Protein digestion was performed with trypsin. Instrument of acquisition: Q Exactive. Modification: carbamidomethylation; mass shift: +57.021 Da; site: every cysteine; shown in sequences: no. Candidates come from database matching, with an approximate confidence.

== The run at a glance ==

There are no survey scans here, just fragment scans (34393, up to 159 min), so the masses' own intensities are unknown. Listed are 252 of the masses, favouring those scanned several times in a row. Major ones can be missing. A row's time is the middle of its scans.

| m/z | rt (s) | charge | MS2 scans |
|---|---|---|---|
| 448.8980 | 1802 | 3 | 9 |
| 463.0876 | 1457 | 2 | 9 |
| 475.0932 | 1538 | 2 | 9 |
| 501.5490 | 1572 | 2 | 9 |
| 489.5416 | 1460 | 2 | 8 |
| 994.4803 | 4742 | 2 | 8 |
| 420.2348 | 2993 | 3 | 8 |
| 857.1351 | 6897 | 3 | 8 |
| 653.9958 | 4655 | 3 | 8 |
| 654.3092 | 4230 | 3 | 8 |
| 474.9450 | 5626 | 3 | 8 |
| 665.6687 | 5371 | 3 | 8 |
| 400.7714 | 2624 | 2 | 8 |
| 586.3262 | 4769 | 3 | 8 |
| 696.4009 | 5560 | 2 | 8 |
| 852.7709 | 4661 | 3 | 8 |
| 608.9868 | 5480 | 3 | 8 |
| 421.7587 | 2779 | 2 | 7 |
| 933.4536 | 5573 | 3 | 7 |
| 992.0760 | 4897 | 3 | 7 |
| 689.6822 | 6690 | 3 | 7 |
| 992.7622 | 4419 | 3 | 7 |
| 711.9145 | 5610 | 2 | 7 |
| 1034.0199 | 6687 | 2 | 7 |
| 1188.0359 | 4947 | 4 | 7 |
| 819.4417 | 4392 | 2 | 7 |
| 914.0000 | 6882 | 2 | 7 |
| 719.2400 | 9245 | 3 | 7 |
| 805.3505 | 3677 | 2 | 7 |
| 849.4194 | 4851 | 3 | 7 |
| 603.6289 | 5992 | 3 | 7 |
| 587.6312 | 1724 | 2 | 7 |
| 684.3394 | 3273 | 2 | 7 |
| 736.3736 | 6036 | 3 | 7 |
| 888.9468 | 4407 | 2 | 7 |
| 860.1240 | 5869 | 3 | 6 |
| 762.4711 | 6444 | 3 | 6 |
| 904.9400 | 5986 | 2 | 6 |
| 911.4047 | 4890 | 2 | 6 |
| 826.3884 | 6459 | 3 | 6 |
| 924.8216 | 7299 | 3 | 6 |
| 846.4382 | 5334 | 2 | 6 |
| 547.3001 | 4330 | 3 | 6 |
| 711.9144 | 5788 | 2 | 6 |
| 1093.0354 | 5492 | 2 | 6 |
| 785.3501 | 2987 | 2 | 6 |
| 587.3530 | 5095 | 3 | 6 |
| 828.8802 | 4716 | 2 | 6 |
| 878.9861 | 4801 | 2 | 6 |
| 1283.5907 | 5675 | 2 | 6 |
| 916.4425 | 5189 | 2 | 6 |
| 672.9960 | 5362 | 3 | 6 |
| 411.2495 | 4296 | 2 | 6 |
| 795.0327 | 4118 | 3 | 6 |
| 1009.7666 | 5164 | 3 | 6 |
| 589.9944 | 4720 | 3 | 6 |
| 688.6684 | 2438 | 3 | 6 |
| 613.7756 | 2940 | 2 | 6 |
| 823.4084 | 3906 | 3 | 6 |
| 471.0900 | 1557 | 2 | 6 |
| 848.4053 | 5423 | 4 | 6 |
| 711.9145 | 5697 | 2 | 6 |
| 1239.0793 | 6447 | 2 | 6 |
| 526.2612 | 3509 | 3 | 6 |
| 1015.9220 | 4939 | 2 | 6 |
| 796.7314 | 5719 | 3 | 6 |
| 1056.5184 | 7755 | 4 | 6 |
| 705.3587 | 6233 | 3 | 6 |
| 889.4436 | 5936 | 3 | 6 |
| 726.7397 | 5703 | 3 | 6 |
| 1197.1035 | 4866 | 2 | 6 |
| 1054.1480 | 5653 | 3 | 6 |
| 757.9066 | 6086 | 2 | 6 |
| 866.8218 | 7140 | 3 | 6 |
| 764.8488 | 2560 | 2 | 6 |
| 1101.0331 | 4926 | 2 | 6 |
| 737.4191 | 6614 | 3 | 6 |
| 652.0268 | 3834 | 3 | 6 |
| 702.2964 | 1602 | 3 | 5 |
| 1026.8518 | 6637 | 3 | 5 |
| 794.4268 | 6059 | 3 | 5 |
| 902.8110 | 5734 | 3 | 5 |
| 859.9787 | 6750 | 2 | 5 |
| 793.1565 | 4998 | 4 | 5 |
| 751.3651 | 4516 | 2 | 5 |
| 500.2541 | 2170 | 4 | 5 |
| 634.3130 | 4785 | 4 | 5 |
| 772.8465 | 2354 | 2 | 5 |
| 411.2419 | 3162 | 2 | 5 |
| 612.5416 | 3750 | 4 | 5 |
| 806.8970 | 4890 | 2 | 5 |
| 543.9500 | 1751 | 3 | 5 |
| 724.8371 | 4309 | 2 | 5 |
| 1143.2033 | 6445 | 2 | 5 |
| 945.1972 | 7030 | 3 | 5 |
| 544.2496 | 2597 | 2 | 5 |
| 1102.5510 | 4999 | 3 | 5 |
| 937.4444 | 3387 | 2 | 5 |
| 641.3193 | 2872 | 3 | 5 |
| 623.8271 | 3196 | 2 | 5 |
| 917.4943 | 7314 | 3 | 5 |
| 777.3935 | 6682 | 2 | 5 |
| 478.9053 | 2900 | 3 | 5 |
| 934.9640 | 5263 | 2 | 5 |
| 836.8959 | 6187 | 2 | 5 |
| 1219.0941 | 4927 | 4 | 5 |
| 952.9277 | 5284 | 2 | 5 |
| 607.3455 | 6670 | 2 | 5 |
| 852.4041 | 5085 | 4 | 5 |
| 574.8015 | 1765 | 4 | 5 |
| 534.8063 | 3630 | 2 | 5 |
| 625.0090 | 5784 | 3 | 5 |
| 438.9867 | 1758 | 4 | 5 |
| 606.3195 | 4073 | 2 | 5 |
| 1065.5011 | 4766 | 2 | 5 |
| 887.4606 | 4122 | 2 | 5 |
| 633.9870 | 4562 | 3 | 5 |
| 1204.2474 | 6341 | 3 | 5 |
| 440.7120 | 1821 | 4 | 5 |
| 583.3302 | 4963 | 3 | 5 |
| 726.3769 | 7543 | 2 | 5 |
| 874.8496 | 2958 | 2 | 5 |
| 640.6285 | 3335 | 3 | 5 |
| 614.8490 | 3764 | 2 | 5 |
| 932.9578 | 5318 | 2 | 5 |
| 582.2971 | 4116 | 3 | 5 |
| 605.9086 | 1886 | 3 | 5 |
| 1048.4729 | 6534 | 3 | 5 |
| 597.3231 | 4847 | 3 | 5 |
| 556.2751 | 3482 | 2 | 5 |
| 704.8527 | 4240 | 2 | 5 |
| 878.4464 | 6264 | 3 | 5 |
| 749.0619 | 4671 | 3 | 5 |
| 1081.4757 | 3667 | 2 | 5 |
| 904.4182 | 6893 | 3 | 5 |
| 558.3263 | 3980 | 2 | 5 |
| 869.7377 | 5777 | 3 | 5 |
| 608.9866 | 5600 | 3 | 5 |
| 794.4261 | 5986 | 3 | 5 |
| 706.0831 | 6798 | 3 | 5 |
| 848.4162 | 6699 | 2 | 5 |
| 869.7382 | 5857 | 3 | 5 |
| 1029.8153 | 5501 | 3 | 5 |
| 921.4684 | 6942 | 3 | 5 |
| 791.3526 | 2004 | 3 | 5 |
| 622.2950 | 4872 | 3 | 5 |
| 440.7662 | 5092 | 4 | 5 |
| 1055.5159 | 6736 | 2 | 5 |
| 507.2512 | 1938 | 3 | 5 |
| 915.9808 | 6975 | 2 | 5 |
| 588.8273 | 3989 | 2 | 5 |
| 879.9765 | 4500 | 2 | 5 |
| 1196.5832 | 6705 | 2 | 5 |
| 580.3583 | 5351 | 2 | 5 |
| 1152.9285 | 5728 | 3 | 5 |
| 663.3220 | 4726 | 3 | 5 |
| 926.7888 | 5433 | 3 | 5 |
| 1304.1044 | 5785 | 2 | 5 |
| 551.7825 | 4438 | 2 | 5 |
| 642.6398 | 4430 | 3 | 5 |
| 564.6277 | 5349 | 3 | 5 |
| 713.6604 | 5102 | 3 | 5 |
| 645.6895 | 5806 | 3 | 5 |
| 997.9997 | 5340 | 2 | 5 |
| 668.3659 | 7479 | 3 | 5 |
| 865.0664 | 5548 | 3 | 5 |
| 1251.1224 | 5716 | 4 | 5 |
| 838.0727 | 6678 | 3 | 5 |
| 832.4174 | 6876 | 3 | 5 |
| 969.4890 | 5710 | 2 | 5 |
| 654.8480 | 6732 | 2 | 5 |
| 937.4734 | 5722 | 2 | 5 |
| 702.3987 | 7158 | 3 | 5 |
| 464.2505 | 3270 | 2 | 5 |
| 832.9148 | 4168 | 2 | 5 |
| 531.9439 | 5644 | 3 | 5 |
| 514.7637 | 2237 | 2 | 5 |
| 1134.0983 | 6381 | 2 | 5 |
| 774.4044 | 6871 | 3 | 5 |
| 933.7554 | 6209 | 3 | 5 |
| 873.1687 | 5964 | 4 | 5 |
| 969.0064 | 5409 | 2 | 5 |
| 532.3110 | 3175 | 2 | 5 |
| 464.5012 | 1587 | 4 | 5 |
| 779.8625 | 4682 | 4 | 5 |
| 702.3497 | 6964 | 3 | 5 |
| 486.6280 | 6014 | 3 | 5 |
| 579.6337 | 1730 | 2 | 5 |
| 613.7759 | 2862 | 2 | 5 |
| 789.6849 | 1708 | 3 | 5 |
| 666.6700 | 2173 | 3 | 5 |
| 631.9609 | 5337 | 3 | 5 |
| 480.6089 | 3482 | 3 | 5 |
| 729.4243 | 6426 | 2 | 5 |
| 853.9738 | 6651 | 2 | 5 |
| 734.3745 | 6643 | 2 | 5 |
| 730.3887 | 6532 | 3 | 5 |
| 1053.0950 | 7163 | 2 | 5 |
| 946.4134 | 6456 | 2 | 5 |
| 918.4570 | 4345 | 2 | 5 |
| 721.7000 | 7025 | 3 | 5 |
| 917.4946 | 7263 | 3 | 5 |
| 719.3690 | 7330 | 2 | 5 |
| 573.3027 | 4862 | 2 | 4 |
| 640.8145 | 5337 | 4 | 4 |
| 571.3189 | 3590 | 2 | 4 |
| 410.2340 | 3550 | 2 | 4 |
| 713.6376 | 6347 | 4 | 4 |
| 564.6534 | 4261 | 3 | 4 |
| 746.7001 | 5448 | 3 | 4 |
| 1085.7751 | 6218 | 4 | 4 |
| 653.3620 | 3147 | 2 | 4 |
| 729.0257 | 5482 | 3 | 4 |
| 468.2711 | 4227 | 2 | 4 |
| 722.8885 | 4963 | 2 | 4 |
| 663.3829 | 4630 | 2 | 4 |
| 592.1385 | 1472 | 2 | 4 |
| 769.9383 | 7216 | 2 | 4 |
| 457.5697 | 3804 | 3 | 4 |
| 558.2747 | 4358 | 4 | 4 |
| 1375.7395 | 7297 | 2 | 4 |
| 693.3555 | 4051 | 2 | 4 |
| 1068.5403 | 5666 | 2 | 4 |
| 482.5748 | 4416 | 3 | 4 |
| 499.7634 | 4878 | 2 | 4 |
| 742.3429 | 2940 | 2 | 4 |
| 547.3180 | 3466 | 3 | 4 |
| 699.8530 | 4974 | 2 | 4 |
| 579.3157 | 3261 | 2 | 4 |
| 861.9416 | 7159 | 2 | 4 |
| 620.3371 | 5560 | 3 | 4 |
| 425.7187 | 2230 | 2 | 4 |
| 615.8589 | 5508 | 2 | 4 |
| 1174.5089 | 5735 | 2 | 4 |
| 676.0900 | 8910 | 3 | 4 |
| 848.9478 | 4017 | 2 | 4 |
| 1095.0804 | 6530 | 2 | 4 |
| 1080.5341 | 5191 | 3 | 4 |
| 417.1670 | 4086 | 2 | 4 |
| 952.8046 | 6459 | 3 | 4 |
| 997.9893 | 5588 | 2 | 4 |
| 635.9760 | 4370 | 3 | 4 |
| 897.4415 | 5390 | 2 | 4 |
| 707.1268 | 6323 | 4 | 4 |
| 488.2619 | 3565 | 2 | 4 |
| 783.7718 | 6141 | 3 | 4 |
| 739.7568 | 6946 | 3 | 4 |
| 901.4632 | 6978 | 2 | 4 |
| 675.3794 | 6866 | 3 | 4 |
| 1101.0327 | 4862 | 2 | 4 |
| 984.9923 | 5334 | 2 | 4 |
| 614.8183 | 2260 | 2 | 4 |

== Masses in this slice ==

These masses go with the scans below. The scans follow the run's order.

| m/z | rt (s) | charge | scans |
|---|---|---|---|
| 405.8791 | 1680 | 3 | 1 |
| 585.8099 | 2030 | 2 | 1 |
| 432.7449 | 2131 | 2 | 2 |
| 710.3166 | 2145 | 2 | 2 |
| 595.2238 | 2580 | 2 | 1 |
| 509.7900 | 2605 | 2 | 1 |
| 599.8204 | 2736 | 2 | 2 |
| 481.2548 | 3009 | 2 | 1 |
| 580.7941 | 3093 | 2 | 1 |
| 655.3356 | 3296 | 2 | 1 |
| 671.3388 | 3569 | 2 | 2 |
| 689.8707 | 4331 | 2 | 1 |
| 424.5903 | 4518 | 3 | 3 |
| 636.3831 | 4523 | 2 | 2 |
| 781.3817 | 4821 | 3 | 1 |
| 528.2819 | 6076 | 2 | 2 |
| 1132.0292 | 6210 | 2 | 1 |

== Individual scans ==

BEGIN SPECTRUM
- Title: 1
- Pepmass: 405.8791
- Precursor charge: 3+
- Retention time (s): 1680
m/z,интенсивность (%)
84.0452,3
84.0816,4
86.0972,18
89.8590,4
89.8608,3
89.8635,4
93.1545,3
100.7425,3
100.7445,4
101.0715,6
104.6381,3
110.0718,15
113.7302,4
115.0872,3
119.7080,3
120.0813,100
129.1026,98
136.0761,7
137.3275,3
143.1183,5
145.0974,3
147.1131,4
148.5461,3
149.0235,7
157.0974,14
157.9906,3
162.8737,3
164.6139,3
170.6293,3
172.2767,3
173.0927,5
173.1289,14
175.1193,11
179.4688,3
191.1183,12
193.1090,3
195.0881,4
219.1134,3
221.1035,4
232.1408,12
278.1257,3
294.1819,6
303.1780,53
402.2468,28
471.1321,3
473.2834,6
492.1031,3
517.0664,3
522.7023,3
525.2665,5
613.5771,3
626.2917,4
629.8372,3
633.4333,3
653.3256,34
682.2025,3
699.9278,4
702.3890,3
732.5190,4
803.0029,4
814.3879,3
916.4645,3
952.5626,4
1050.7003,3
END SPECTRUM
Sequences that fit:
* FAGHTGATAVAGR | 0.90
Peak labels: 120.0813 = immonium F, 303.1780 = y3, 402.2468 = y4, 110.0718 = immonium H, 191.1183 = a2, 232.1408 = y2, 175.1193 = y1, 473.2834 = y5, 173.0927 = internal AT, 195.0881 = internal GH, 219.1134 = b2, 702.3890 = y8, 145.0974 = internal AT-CO, 814.3879 = b9

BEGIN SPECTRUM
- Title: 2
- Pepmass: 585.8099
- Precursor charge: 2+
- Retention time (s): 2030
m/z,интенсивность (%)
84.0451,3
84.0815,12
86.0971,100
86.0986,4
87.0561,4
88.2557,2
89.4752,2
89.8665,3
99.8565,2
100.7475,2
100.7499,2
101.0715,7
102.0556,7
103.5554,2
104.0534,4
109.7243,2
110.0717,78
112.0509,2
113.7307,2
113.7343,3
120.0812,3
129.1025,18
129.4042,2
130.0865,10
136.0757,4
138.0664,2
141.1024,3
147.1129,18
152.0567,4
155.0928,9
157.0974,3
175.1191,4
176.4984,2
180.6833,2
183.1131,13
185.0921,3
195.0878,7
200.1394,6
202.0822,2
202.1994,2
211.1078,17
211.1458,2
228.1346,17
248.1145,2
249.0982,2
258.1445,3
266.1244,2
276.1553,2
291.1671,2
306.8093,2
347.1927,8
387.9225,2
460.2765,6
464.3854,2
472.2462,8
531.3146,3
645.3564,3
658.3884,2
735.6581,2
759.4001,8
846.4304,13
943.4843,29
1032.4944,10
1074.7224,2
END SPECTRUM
Sequences that fit:
* INPSNNALAEK | 0.75
Peak labels: 86.0971 = immonium L/I, 943.4843 = y9, 147.1129 = y1, 129.1025 = y1-H2O, 228.1346 = b2, 211.1078 = b2-NH3, 846.4304 = y8, 84.0815 = immonium K-NH3, 130.0865 = y1-NH3, 472.2462 = y9++, 759.4001 = y7, 347.1927 = y3, 102.0556 = immonium E, 460.2765 = y4, 200.1394 = a2, 87.0561 = immonium N, 531.3146 = y5, 645.3564 = y6, 157.0974 = internal PS-CO, 84.0451 = immonium E-H2O, 258.1445 = y2-H2O, 185.0921 = internal PS, 276.1553 = y2, 202.0822 = internal SN

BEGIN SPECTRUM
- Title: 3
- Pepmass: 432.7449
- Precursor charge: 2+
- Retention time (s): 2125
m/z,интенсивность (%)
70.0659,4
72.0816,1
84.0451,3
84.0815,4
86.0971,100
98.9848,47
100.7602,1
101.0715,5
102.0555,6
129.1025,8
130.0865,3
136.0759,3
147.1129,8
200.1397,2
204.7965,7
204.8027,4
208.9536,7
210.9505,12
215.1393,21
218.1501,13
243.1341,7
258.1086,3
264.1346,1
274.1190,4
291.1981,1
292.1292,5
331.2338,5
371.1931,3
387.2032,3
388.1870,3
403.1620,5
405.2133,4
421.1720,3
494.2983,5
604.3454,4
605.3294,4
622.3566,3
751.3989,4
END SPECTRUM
Sequences that fit:
* ELQYIAK | 0.90
Peak labels: 86.0971 = immonium L/I, 215.1393 = a2, 218.1501 = y2, 147.1129 = y1, 129.1025 = y1-H2O, 243.1341 = b2, 102.0555 = a1, 101.0715 = immonium Q, 494.2983 = y4, 331.2338 = y3, 292.1292 = internal QY, 405.2133 = internal LQY, 84.0815 = immonium K-NH3, 605.3294 = y5-NH3, 136.0759 = immonium Y, 622.3566 = y5, 84.0451 = immonium E-H2O, 371.1931 = b3, 130.0865 = y1-NH3, 200.1397 = y2-H2O, 264.1346 = internal QY-CO

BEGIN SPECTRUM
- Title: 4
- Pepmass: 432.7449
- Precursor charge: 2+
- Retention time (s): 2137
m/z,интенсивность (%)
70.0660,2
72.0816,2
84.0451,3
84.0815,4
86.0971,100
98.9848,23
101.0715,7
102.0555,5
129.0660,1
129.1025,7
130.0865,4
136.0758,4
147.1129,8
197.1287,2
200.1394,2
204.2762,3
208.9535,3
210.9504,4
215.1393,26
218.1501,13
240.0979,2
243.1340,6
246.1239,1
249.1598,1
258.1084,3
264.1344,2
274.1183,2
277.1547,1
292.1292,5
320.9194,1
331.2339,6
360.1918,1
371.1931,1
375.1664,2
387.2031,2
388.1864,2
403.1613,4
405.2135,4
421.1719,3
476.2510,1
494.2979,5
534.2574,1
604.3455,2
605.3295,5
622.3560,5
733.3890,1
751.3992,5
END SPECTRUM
The same precursor as scan 3 and at about the same time. Shared peaks include that scan's b2, b3, y1, y2, y3, y4 and y5.
Sequences that fit:
* ELQYIAK | 0.65
* LEQYIAK | 0.20
Peak labels, taking the likeliest candidate: 86.0971 = immonium L/I, 215.1393 = a2, 218.1501 = y2, 147.1129 = y1, 101.0715 = immonium Q, 129.1025 = y1-H2O, 331.2339 = y3, 243.1340 = b2, 102.0555 = a1, 292.1292 = internal QY, 622.3560 = y5, 494.2979 = y4, 605.3295 = y5-NH3, 84.0815 = immonium K-NH3, 130.0865 = y1-NH3, 405.2135 = internal LQY, 136.0758 = immonium Y, 84.0451 = immonium E-H2O, 264.1344 = internal QY-CO, 200.1394 = y2-H2O, 249.1598 = internal YI-CO, 277.1547 = internal YI, 371.1931 = b3, 476.2510 = internal QYIA, 534.2574 = b4

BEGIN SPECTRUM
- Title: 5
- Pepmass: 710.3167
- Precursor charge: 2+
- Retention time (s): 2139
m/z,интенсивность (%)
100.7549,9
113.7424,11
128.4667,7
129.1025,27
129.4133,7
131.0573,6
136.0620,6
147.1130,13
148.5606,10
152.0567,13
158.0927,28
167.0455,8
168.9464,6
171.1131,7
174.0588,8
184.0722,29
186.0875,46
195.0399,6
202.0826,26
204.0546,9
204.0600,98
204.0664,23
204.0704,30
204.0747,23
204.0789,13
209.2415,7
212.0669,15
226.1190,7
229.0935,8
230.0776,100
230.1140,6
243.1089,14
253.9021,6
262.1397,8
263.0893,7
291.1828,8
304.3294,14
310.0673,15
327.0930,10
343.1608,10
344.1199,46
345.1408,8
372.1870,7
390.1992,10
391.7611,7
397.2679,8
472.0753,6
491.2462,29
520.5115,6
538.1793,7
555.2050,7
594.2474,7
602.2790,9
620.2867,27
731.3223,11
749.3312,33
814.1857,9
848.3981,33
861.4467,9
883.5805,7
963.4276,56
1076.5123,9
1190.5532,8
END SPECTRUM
Sequences that fit:
* NDNLDVEETQDK | 0.99
Peak labels: 230.0776 = b2, 963.4276 = y8, 344.1199 = b3, 848.3981 = y7, 749.3312 = y6, 491.2462 = y4, 129.1025 = y1-H2O, 620.2867 = y5, 202.0826 = a2, 212.0669 = b2-H2O, 147.1130 = y1, 731.3223 = y6-H2O, 390.1992 = y3, 327.0930 = b3-NH3, 343.1608 = internal DNL, 1076.5123 = y9, 602.2790 = y5-H2O, 262.1397 = y2, 345.1408 = internal TQD, 1190.5532 = y10, 555.2050 = b5-NH3, 372.1870 = y3-H2O, 230.1140 = internal TQ

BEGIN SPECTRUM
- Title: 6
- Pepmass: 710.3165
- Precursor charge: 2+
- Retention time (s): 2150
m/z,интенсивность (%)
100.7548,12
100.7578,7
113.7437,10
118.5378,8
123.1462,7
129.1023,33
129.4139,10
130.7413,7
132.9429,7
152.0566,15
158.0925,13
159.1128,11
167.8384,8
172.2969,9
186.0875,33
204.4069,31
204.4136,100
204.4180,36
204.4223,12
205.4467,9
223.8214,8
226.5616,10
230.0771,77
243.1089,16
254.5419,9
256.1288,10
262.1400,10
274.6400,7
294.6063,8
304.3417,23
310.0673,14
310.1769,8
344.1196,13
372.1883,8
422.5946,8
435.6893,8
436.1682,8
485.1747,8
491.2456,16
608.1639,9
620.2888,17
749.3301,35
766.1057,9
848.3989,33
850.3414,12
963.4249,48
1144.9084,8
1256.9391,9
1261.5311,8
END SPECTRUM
Same precursor as scan 5 and at about the same time. Recurring here: that scan's b2, b3, y2, y4, y5, y6, y7 and y8.
Sequences that fit:
* NDNLDVEETQDK | 0.99
Peak labels: 230.0771 = b2, 963.4249 = y8, 749.3301 = y6, 129.1023 = y1-H2O, 848.3989 = y7, 620.2888 = y5, 491.2456 = y4, 344.1196 = b3, 262.1400 = y2, 372.1883 = y3-H2O

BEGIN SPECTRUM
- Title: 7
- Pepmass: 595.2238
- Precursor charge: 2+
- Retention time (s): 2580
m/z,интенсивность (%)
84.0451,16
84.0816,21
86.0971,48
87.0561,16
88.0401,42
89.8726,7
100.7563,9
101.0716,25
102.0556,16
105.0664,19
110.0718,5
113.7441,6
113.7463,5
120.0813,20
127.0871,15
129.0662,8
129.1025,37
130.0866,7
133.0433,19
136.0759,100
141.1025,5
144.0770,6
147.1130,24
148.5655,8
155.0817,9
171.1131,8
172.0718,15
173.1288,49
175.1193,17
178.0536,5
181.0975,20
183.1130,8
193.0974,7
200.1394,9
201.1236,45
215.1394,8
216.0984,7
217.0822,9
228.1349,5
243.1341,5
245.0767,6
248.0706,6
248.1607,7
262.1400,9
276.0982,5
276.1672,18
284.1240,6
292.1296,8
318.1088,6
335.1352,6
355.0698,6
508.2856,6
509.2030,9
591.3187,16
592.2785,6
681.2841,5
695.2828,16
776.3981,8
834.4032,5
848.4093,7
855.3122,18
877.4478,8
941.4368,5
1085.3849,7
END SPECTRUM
Sequences that fit:
* NGYCWCSDK | 0.99
Peak labels: 136.0759 = immonium Y, 88.0401 = immonium D, 129.1025 = y1-H2O, 147.1130 = y1, 84.0816 = immonium K-NH3, 133.0433 = immonium C(cam), 855.3122 = y6, 695.2828 = y5, 87.0561 = a1, 172.0718 = b2, 262.1400 = y2, 509.2030 = y4, 130.0866 = y1-NH3, 335.1352 = b3, 144.0770 = a2, 318.1088 = b3-NH3

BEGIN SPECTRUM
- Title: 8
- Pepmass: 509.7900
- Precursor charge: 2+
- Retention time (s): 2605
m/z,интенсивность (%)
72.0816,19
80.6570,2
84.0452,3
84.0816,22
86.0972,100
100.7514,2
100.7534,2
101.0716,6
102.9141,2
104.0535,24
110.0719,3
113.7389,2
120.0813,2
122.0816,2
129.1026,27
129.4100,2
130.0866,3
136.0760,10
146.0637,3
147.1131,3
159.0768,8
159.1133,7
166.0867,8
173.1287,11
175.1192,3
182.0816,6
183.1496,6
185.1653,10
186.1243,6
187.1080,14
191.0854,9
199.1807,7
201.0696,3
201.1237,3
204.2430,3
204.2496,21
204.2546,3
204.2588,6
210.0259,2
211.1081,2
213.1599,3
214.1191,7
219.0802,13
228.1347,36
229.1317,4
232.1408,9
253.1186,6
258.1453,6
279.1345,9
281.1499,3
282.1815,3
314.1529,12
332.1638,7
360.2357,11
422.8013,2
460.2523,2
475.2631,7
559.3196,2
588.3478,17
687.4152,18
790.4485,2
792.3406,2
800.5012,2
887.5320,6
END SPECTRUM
Sequences that fit:
* MSIVIDGRK | 0.99
Peak labels: 86.0972 = immonium L/I, 129.1026 = y1-H2O, 104.0535 = immonium M, 84.0816 = immonium K-NH3, 72.0816 = immonium V, 687.4152 = y6, 588.3478 = y5, 219.0802 = b2, 314.1529 = b3-H2O, 360.2357 = y3, 173.1287 = internal SI-CO, 185.1653 = internal IV-CO, 191.0854 = a2, 475.2631 = y4, 332.1638 = b3, 887.5320 = y8, 229.1317 = y4-H2O++, 201.1237 = internal SI, 201.0696 = b2-H2O, 213.1599 = internal IV, 147.1131 = y1, 130.0866 = y1-NH3, 800.5012 = y7

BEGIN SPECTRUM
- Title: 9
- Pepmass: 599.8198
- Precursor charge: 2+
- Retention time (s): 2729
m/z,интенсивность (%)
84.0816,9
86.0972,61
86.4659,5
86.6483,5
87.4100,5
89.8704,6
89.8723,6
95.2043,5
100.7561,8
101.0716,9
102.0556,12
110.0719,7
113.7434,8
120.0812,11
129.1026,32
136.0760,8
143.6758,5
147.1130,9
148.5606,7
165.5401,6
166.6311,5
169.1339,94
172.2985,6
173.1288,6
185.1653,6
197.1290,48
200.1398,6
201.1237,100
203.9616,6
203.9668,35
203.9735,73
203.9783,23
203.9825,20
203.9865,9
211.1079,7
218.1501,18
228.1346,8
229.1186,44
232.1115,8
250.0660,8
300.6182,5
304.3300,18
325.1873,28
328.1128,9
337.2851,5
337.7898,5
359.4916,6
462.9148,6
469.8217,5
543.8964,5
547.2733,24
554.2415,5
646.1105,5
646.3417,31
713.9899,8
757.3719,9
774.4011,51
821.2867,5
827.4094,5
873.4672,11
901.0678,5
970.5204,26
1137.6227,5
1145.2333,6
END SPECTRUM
Sequences that fit:
* VEPVQVAEEAK | 0.99
Peak labels: 201.1237 = a2, 774.4011 = y7, 229.1186 = b2, 129.1026 = y1-H2O, 646.3417 = y6, 325.1873 = internal PVQ, 970.5204 = y9, 547.2733 = y5, 218.1501 = y2, 102.0556 = immonium E, 873.4672 = y8, 147.1130 = y1, 84.0816 = immonium K-NH3, 757.3719 = y7-NH3, 101.0716 = immonium Q, 211.1079 = b2-H2O, 200.1398 = y2-H2O

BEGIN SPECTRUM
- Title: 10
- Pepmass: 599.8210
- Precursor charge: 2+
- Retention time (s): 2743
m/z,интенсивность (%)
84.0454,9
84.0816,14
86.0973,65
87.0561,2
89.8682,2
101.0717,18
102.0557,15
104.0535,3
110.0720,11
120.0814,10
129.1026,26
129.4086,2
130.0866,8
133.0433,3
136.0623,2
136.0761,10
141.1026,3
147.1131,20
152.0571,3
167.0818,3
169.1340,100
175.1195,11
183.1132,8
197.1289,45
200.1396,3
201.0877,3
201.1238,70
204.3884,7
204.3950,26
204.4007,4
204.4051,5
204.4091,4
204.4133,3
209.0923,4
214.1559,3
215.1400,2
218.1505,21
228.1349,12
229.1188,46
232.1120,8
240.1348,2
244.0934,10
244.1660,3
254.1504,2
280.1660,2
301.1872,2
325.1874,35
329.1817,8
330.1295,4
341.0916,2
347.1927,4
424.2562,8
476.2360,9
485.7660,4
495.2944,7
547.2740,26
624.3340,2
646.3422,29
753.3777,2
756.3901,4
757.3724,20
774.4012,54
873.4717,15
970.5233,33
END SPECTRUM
The same precursor as scan 9 and at about the same time. Recurring here: that scan's b2, y1, y2, y5, y6, y7, y8 and y9.
Sequences that fit:
* VEPVQVAEEAK | 0.99
Peak labels: 169.1340 = internal PV-CO, 201.1238 = a2, 774.4012 = y7, 229.1188 = b2, 197.1289 = internal PV, 325.1874 = internal PVQ, 970.5233 = y9, 646.3422 = y6, 129.1026 = y1-H2O, 547.2740 = y5, 218.1505 = y2, 147.1131 = y1, 757.3724 = y7-NH3, 101.0717 = immonium Q, 102.0557 = immonium E, 873.4717 = y8, 84.0816 = immonium K-NH3, 228.1349 = internal VQ, 476.2360 = y4, 84.0454 = immonium E-H2O, 329.1817 = y3-H2O, 130.0866 = y1-NH3, 424.2562 = internal PVQV, 495.2944 = internal PVQVA, 756.3901 = y7-H2O, 347.1927 = y3, 330.1295 = internal AEE, 485.7660 = y9++, 200.1396 = y2-H2O, 201.0877 = internal AE, 624.3340 = internal PVQVAE

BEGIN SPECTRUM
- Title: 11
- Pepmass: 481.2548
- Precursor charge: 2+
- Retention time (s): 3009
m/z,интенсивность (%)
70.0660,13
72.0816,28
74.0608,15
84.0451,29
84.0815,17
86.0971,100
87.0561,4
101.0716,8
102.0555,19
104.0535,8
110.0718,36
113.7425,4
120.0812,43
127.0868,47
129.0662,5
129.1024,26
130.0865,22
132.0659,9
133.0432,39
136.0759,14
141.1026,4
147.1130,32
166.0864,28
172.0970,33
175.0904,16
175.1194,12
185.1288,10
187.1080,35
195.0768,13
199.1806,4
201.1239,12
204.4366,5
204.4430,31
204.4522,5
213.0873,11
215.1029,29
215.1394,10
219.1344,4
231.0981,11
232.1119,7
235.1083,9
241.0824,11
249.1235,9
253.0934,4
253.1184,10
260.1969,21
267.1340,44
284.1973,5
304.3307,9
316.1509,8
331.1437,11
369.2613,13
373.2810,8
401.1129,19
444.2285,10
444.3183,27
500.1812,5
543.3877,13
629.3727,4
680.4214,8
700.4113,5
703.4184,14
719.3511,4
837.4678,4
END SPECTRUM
Sequences that fit:
* EECVALLK | 0.98
Peak labels: 86.0971 = immonium L/I, 133.0432 = immonium C(cam), 147.1130 = y1, 84.0451 = immonium E-H2O, 72.0816 = immonium V, 444.3183 = y4, 129.1024 = y1-H2O, 130.0865 = y1-NH3, 260.1969 = y2, 401.1129 = b3-H2O, 102.0555 = a1, 84.0815 = immonium K-NH3, 703.4184 = y6, 543.3877 = y5, 231.0981 = a2, 241.0824 = b2-H2O, 331.1437 = internal CVA, 444.2285 = internal CVAL, 373.2810 = y3, 284.1973 = internal VAL, 500.1812 = b4-H2O

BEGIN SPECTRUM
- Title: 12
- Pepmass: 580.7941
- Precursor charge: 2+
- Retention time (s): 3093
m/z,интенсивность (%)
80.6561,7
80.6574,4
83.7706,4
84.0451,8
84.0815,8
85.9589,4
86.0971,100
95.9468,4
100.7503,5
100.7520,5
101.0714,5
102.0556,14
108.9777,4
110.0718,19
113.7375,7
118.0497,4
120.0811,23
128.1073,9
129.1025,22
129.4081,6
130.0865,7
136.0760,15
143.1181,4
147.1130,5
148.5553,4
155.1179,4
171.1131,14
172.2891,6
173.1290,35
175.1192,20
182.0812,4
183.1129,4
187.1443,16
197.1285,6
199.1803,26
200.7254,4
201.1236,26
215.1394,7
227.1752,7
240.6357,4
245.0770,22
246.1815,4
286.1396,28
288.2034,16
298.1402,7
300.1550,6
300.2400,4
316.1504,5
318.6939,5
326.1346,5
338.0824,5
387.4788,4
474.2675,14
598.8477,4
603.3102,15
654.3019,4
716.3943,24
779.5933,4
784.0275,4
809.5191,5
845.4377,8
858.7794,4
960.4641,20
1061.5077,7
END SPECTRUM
Sequences that fit:
* VTDELEGELR | 0.99
Peak labels: 86.0971 = immonium L/I, 173.1290 = a2, 201.1236 = b2, 716.3943 = y6, 245.0770 = internal DE, 960.4641 = y8, 175.1192 = y1, 288.2034 = y2, 603.3102 = y5, 102.0556 = immonium E, 474.2675 = y4, 84.0451 = immonium E-H2O, 845.4377 = y7, 1061.5077 = y9, 298.1402 = b3-H2O, 300.1550 = internal LEG, 316.1504 = b3, 183.1129 = b2-H2O

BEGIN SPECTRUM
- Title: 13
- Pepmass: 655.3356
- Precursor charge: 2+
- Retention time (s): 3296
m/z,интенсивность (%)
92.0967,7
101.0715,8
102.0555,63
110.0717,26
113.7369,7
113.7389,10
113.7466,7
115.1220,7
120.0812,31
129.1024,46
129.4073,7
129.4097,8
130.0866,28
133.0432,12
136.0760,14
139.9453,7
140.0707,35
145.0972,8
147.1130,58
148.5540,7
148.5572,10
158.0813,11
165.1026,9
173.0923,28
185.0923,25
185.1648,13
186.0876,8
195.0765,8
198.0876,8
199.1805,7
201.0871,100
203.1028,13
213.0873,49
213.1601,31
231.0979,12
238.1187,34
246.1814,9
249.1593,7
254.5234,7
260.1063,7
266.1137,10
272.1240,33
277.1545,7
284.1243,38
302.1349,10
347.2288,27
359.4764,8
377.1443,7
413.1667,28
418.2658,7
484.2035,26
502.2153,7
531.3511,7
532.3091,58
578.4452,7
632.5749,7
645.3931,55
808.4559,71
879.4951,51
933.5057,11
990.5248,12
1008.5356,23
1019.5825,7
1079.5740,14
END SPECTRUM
Sequences that fit:
* ETAEAYLGQTVK | 0.99
Peak labels: 201.0871 = internal AE, 808.4559 = y7, 102.0555 = a1, 532.3091 = y5, 147.1130 = y1, 645.3931 = y6, 879.4951 = y8, 213.0873 = b2-H2O, 129.1024 = y1-H2O, 284.1243 = b3-H2O, 272.1240 = internal AEA, 413.1667 = b4-H2O, 173.0923 = internal TA, 130.0866 = y1-NH3, 347.2288 = y3, 484.2035 = b5-H2O, 1008.5356 = y9, 1079.5740 = y10, 136.0760 = immonium Y, 203.1028 = a2, 990.5248 = y9-H2O, 231.0979 = b2, 302.1349 = b3, 246.1814 = y2, 186.0876 = internal GQ, 101.0715 = immonium Q, 145.0972 = internal TA-CO, 249.1593 = internal YL-CO, 277.1545 = internal YL, 502.2153 = b5

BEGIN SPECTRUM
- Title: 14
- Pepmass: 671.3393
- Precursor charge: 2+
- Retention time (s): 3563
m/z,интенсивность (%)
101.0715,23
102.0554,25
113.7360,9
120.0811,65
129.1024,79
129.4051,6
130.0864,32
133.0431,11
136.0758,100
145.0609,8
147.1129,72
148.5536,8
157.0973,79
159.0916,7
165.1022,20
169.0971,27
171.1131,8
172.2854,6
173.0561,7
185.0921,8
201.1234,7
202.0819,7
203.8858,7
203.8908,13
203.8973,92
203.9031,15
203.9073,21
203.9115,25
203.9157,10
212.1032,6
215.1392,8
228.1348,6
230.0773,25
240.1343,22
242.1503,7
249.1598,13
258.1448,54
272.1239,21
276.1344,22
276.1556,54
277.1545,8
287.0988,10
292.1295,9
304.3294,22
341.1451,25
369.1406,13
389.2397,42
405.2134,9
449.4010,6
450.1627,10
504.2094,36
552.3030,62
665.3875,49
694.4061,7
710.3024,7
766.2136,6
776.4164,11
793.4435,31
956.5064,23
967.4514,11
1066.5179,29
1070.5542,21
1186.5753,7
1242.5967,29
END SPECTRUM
Sequences that fit:
* VGDNYQLYIEK | 0.99
Peak labels: 136.0758 = immonium Y, 129.1024 = a2, 157.0973 = b2, 147.1129 = y1, 552.3030 = y4, 276.1556 = y2, 258.1448 = y2-H2O, 665.3875 = y5, 389.2397 = y3, 130.0864 = y1-NH3, 793.4435 = y6, 1242.5967 = y10, 1066.5179 = b9, 102.0554 = immonium E, 230.0773 = internal DN, 101.0715 = immonium Q, 956.5064 = y7, 272.1239 = b3, 1070.5542 = y8, 249.1598 = internal LY-CO, 369.1406 = b4-NH3, 776.4164 = y6-NH3, 287.0988 = internal GDN, 450.1627 = internal GDNY, 292.1295 = internal YQ, 405.2134 = internal YQL, 145.0609 = internal GD-CO, 277.1545 = internal LY, 202.0819 = internal DN-CO, 242.1503 = internal QL, 173.0561 = internal GD

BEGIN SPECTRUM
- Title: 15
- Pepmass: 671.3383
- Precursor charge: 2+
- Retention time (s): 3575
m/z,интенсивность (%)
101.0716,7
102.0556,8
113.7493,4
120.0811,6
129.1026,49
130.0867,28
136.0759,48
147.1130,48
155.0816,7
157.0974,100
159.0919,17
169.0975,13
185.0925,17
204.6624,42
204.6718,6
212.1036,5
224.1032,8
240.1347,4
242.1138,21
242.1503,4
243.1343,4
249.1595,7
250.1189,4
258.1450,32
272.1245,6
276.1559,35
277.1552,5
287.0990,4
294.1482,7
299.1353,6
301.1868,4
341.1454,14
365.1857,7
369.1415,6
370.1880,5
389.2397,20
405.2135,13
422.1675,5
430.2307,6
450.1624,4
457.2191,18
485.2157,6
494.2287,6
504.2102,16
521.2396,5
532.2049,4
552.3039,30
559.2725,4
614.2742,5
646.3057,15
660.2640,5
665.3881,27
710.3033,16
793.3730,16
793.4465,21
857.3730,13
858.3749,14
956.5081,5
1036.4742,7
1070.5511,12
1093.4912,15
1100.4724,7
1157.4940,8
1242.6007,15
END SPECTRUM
Same precursor as scan 14 and at about the same time. Recurring here: that scan's y2, y3, y4, y5, y6, y7, y8 and y10.
Sequences that fit:
* VGDNYQLYIEK | 0.99
Peak labels: 157.0974 = b2, 129.1026 = a2, 136.0759 = immonium Y, 147.1130 = y1, 276.1559 = y2, 258.1450 = y2-H2O, 552.3039 = y4, 130.0867 = y1-NH3, 665.3881 = y5, 793.4465 = y6, 389.2397 = y3, 1242.6007 = y10, 405.2135 = internal YQL, 1070.5511 = y8, 102.0556 = immonium E, 101.0716 = immonium Q, 249.1595 = internal LY-CO, 369.1415 = b4-NH3, 272.1245 = b3, 660.2640 = b6-NH3, 956.5081 = y7, 277.1552 = internal LY, 242.1503 = internal QL, 243.1343 = internal IE, 287.0990 = internal GDN, 532.2049 = b5-NH3, 450.1624 = internal GDNY

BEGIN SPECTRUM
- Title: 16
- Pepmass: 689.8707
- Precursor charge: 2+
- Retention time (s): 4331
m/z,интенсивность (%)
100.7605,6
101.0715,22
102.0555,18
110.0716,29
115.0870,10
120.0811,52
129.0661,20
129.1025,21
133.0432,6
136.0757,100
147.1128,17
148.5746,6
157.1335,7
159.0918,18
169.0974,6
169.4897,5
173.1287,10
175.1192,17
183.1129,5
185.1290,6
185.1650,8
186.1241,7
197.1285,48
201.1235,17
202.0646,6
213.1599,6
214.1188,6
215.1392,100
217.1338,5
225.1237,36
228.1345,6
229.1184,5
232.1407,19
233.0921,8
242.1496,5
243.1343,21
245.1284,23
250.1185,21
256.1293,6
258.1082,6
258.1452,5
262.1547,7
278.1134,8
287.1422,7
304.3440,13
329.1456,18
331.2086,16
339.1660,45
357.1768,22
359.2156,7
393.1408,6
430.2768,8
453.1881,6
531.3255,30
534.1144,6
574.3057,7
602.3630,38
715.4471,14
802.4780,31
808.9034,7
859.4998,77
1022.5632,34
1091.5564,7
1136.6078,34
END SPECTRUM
Sequences that fit:
* EINYGSLATVVGR | 0.99
Peak labels: 136.0757 = immonium Y, 215.1392 = a2, 859.4998 = y9, 339.1660 = b3-H2O, 602.3630 = y6, 225.1237 = b2-H2O, 1022.5632 = y10, 1136.6078 = y11, 802.4780 = y8, 531.3255 = y5, 357.1768 = b3, 250.1185 = internal NY-CO, 243.1343 = b2, 232.1407 = y2, 102.0555 = a1, 201.1235 = internal SL, 175.1192 = y1, 331.2086 = y3, 715.4471 = y7, 173.1287 = internal SL-CO, 430.2768 = y4, 278.1134 = internal NY, 157.1335 = internal LA-CO, 228.1345 = internal IN, 185.1290 = internal LA, 183.1129 = internal SL-H2O, 258.1452 = internal GSL

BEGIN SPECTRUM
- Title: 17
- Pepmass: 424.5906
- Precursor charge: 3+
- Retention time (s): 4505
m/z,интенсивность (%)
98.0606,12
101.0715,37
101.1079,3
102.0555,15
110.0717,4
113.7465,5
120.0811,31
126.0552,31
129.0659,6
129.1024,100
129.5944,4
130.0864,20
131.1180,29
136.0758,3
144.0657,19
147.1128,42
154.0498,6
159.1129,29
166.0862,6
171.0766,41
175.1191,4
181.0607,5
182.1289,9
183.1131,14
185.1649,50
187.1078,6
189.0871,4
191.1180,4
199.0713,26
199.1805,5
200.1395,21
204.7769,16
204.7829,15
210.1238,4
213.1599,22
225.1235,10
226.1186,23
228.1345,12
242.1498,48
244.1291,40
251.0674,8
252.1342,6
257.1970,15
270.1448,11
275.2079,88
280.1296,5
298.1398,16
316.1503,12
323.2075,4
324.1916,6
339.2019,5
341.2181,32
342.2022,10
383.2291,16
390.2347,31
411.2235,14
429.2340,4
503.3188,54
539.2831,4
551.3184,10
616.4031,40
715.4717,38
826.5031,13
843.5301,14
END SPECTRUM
Sequences that fit:
* ESVIQVLIDKK | 0.99
Peak labels: 129.1024 = y1-H2O, 275.2079 = y2, 503.3188 = y4, 147.1128 = y1, 616.4031 = y5, 715.4717 = y6, 101.0715 = immonium Q, 341.2181 = internal VIQ, 390.2347 = y3, 199.0713 = b2-H2O, 130.0864 = y1-NH3, 298.1398 = b3-H2O, 257.1970 = y2-H2O, 102.0555 = a1, 411.2235 = b4-H2O, 843.5301 = y7, 826.5031 = y7-NH3, 316.1503 = b3, 342.2022 = internal LID, 187.1078 = y3-NH3++, 189.0871 = a2, 429.2340 = b4, 129.5944 = y2-NH3++, 539.2831 = b5-H2O, 101.1079 = immonium K

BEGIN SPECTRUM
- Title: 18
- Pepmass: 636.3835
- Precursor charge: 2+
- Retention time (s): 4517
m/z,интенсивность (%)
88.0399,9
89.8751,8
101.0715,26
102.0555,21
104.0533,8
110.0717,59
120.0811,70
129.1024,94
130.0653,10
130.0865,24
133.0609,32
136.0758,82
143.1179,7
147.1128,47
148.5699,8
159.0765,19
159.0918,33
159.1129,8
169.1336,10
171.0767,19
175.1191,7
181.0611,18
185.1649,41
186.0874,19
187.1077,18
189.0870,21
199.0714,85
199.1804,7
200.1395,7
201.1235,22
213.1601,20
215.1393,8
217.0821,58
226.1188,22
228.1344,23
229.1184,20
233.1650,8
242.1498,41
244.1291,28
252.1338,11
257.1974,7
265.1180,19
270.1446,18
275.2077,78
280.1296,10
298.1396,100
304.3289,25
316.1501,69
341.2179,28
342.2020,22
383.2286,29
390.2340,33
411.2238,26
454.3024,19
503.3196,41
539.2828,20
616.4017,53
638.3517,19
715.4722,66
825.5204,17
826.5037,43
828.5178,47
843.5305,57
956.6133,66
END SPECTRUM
Same neutral mass as scan 17, at another charge and at about the same time. Recurring here: that scan's b3, y1, y2, y3, y4, y5, y6 and y7.
Sequences that fit:
* ESVIQVLIDKK | 0.99
Peak labels: 298.1396 = b3-H2O, 129.1024 = y1-H2O, 199.0714 = b2-H2O, 275.2077 = y2, 316.1501 = b3, 715.4722 = y6, 956.6133 = y8, 217.0821 = b2, 843.5305 = y7, 616.4017 = y5, 147.1128 = y1, 826.5037 = y7-NH3, 242.1498 = internal IQ, 503.3196 = y4, 185.1649 = internal VI-CO, 390.2340 = y3, 341.2179 = internal VIQ, 244.1291 = internal DK, 411.2238 = b4-H2O, 101.0715 = immonium Q, 130.0865 = y1-NH3, 228.1344 = internal QV, 201.1235 = internal ID-CO, 342.2020 = internal LID, 189.0870 = a2, 102.0555 = a1, 213.1601 = internal VI, 539.2828 = b5-H2O, 229.1184 = internal ID, 638.3517 = b6-H2O, 454.3024 = internal IQVL, 187.1077 = internal SV, 825.5204 = y7-H2O, 88.0399 = immonium D, 159.1129 = internal SV-CO, 200.1395 = internal QV-CO, 257.1974 = y2-H2O

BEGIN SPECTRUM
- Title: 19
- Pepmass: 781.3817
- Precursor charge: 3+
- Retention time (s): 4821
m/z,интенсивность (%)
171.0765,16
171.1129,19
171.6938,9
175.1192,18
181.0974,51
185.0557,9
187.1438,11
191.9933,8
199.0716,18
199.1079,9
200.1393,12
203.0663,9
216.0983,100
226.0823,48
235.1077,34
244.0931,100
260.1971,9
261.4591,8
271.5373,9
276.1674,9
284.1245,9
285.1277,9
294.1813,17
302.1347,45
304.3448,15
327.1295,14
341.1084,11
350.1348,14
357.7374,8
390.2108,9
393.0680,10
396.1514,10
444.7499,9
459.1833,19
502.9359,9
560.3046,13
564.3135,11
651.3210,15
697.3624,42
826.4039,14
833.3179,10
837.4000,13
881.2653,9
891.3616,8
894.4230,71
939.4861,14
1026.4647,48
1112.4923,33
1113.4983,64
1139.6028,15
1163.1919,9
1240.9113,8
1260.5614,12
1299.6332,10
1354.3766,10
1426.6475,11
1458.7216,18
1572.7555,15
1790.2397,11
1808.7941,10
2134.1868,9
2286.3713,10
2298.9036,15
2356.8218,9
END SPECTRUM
Sequences that fit:
* NENTPTLNGDFSIIEHADNIK | 0.99
Peak labels: 244.0931 = b2, 216.0983 = a2, 226.0823 = b2-H2O, 697.3624 = y6, 459.1833 = b4, 1458.7216 = y13, 1139.6028 = y10, 1572.7555 = y14, 826.4039 = y7, 350.1348 = internal DFS, 939.4861 = y8, 560.3046 = y5, 341.1084 = b3-NH3, 260.1971 = y2

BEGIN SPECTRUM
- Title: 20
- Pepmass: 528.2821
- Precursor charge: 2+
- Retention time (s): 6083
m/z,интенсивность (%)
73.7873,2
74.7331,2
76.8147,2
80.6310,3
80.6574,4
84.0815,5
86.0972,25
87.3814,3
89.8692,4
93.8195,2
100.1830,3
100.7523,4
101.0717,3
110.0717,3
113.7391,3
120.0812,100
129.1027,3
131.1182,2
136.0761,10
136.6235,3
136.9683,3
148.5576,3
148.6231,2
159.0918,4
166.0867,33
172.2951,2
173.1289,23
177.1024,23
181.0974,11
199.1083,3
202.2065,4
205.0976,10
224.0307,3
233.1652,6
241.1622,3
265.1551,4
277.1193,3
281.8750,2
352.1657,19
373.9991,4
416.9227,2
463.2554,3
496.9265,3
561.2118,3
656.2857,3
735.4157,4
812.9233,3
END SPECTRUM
Sequences that fit:
* GFFIQPTVF | 0.95
Peak labels: 120.0812 = immonium F, 166.0867 = y1, 86.0972 = immonium L/I, 177.1024 = a2, 352.1657 = b3, 181.0974 = internal PT-H2O, 205.0976 = b2, 265.1551 = y2, 463.2554 = y4, 199.1083 = internal PT, 101.0717 = immonium Q

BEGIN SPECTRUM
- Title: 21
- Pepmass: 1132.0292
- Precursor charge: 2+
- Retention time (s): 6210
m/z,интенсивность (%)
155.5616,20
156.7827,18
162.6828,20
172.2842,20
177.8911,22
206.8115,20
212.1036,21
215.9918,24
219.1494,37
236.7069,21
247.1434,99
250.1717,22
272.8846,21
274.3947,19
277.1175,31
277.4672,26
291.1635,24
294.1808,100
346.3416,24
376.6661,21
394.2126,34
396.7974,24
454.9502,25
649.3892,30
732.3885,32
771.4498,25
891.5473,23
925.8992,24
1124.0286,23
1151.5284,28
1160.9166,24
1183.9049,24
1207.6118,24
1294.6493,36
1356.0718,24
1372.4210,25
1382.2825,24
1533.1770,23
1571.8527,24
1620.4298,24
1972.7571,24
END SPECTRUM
Sequences that fit:
* FVFEGMEESGSEGLDELIFK | 0.90
Peak labels: 294.1808 = y2, 247.1434 = b2, 219.1494 = a2, 1294.6493 = y12, 394.2126 = b3, 649.3892 = y5, 1207.6118 = y11

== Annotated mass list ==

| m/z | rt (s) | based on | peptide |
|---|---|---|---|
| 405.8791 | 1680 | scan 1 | FAGHTGATAVAGR |
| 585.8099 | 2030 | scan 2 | INPSNNALAEK (uncertain) |
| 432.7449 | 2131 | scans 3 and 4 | ELQYIAK |
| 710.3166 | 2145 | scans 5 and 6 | NDNLDVEETQDK |
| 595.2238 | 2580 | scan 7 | NGYCWCSDK |
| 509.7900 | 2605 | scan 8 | MSIVIDGRK |
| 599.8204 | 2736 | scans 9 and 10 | VEPVQVAEEAK |
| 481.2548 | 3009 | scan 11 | EECVALLK |
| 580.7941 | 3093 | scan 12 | VTDELEGELR |
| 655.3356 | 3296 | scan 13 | ETAEAYLGQTVK |
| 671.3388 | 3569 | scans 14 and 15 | VGDNYQLYIEK |
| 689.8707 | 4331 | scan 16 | EINYGSLATVVGR |
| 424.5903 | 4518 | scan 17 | ESVIQVLIDKK |
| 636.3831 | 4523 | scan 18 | ESVIQVLIDKK |
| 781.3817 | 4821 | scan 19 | NENTPTLNGDFSIIEHADNIK |
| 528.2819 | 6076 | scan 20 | GFFIQPTVF |
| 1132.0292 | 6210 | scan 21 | FVFEGMEESGSEGLDELIFK |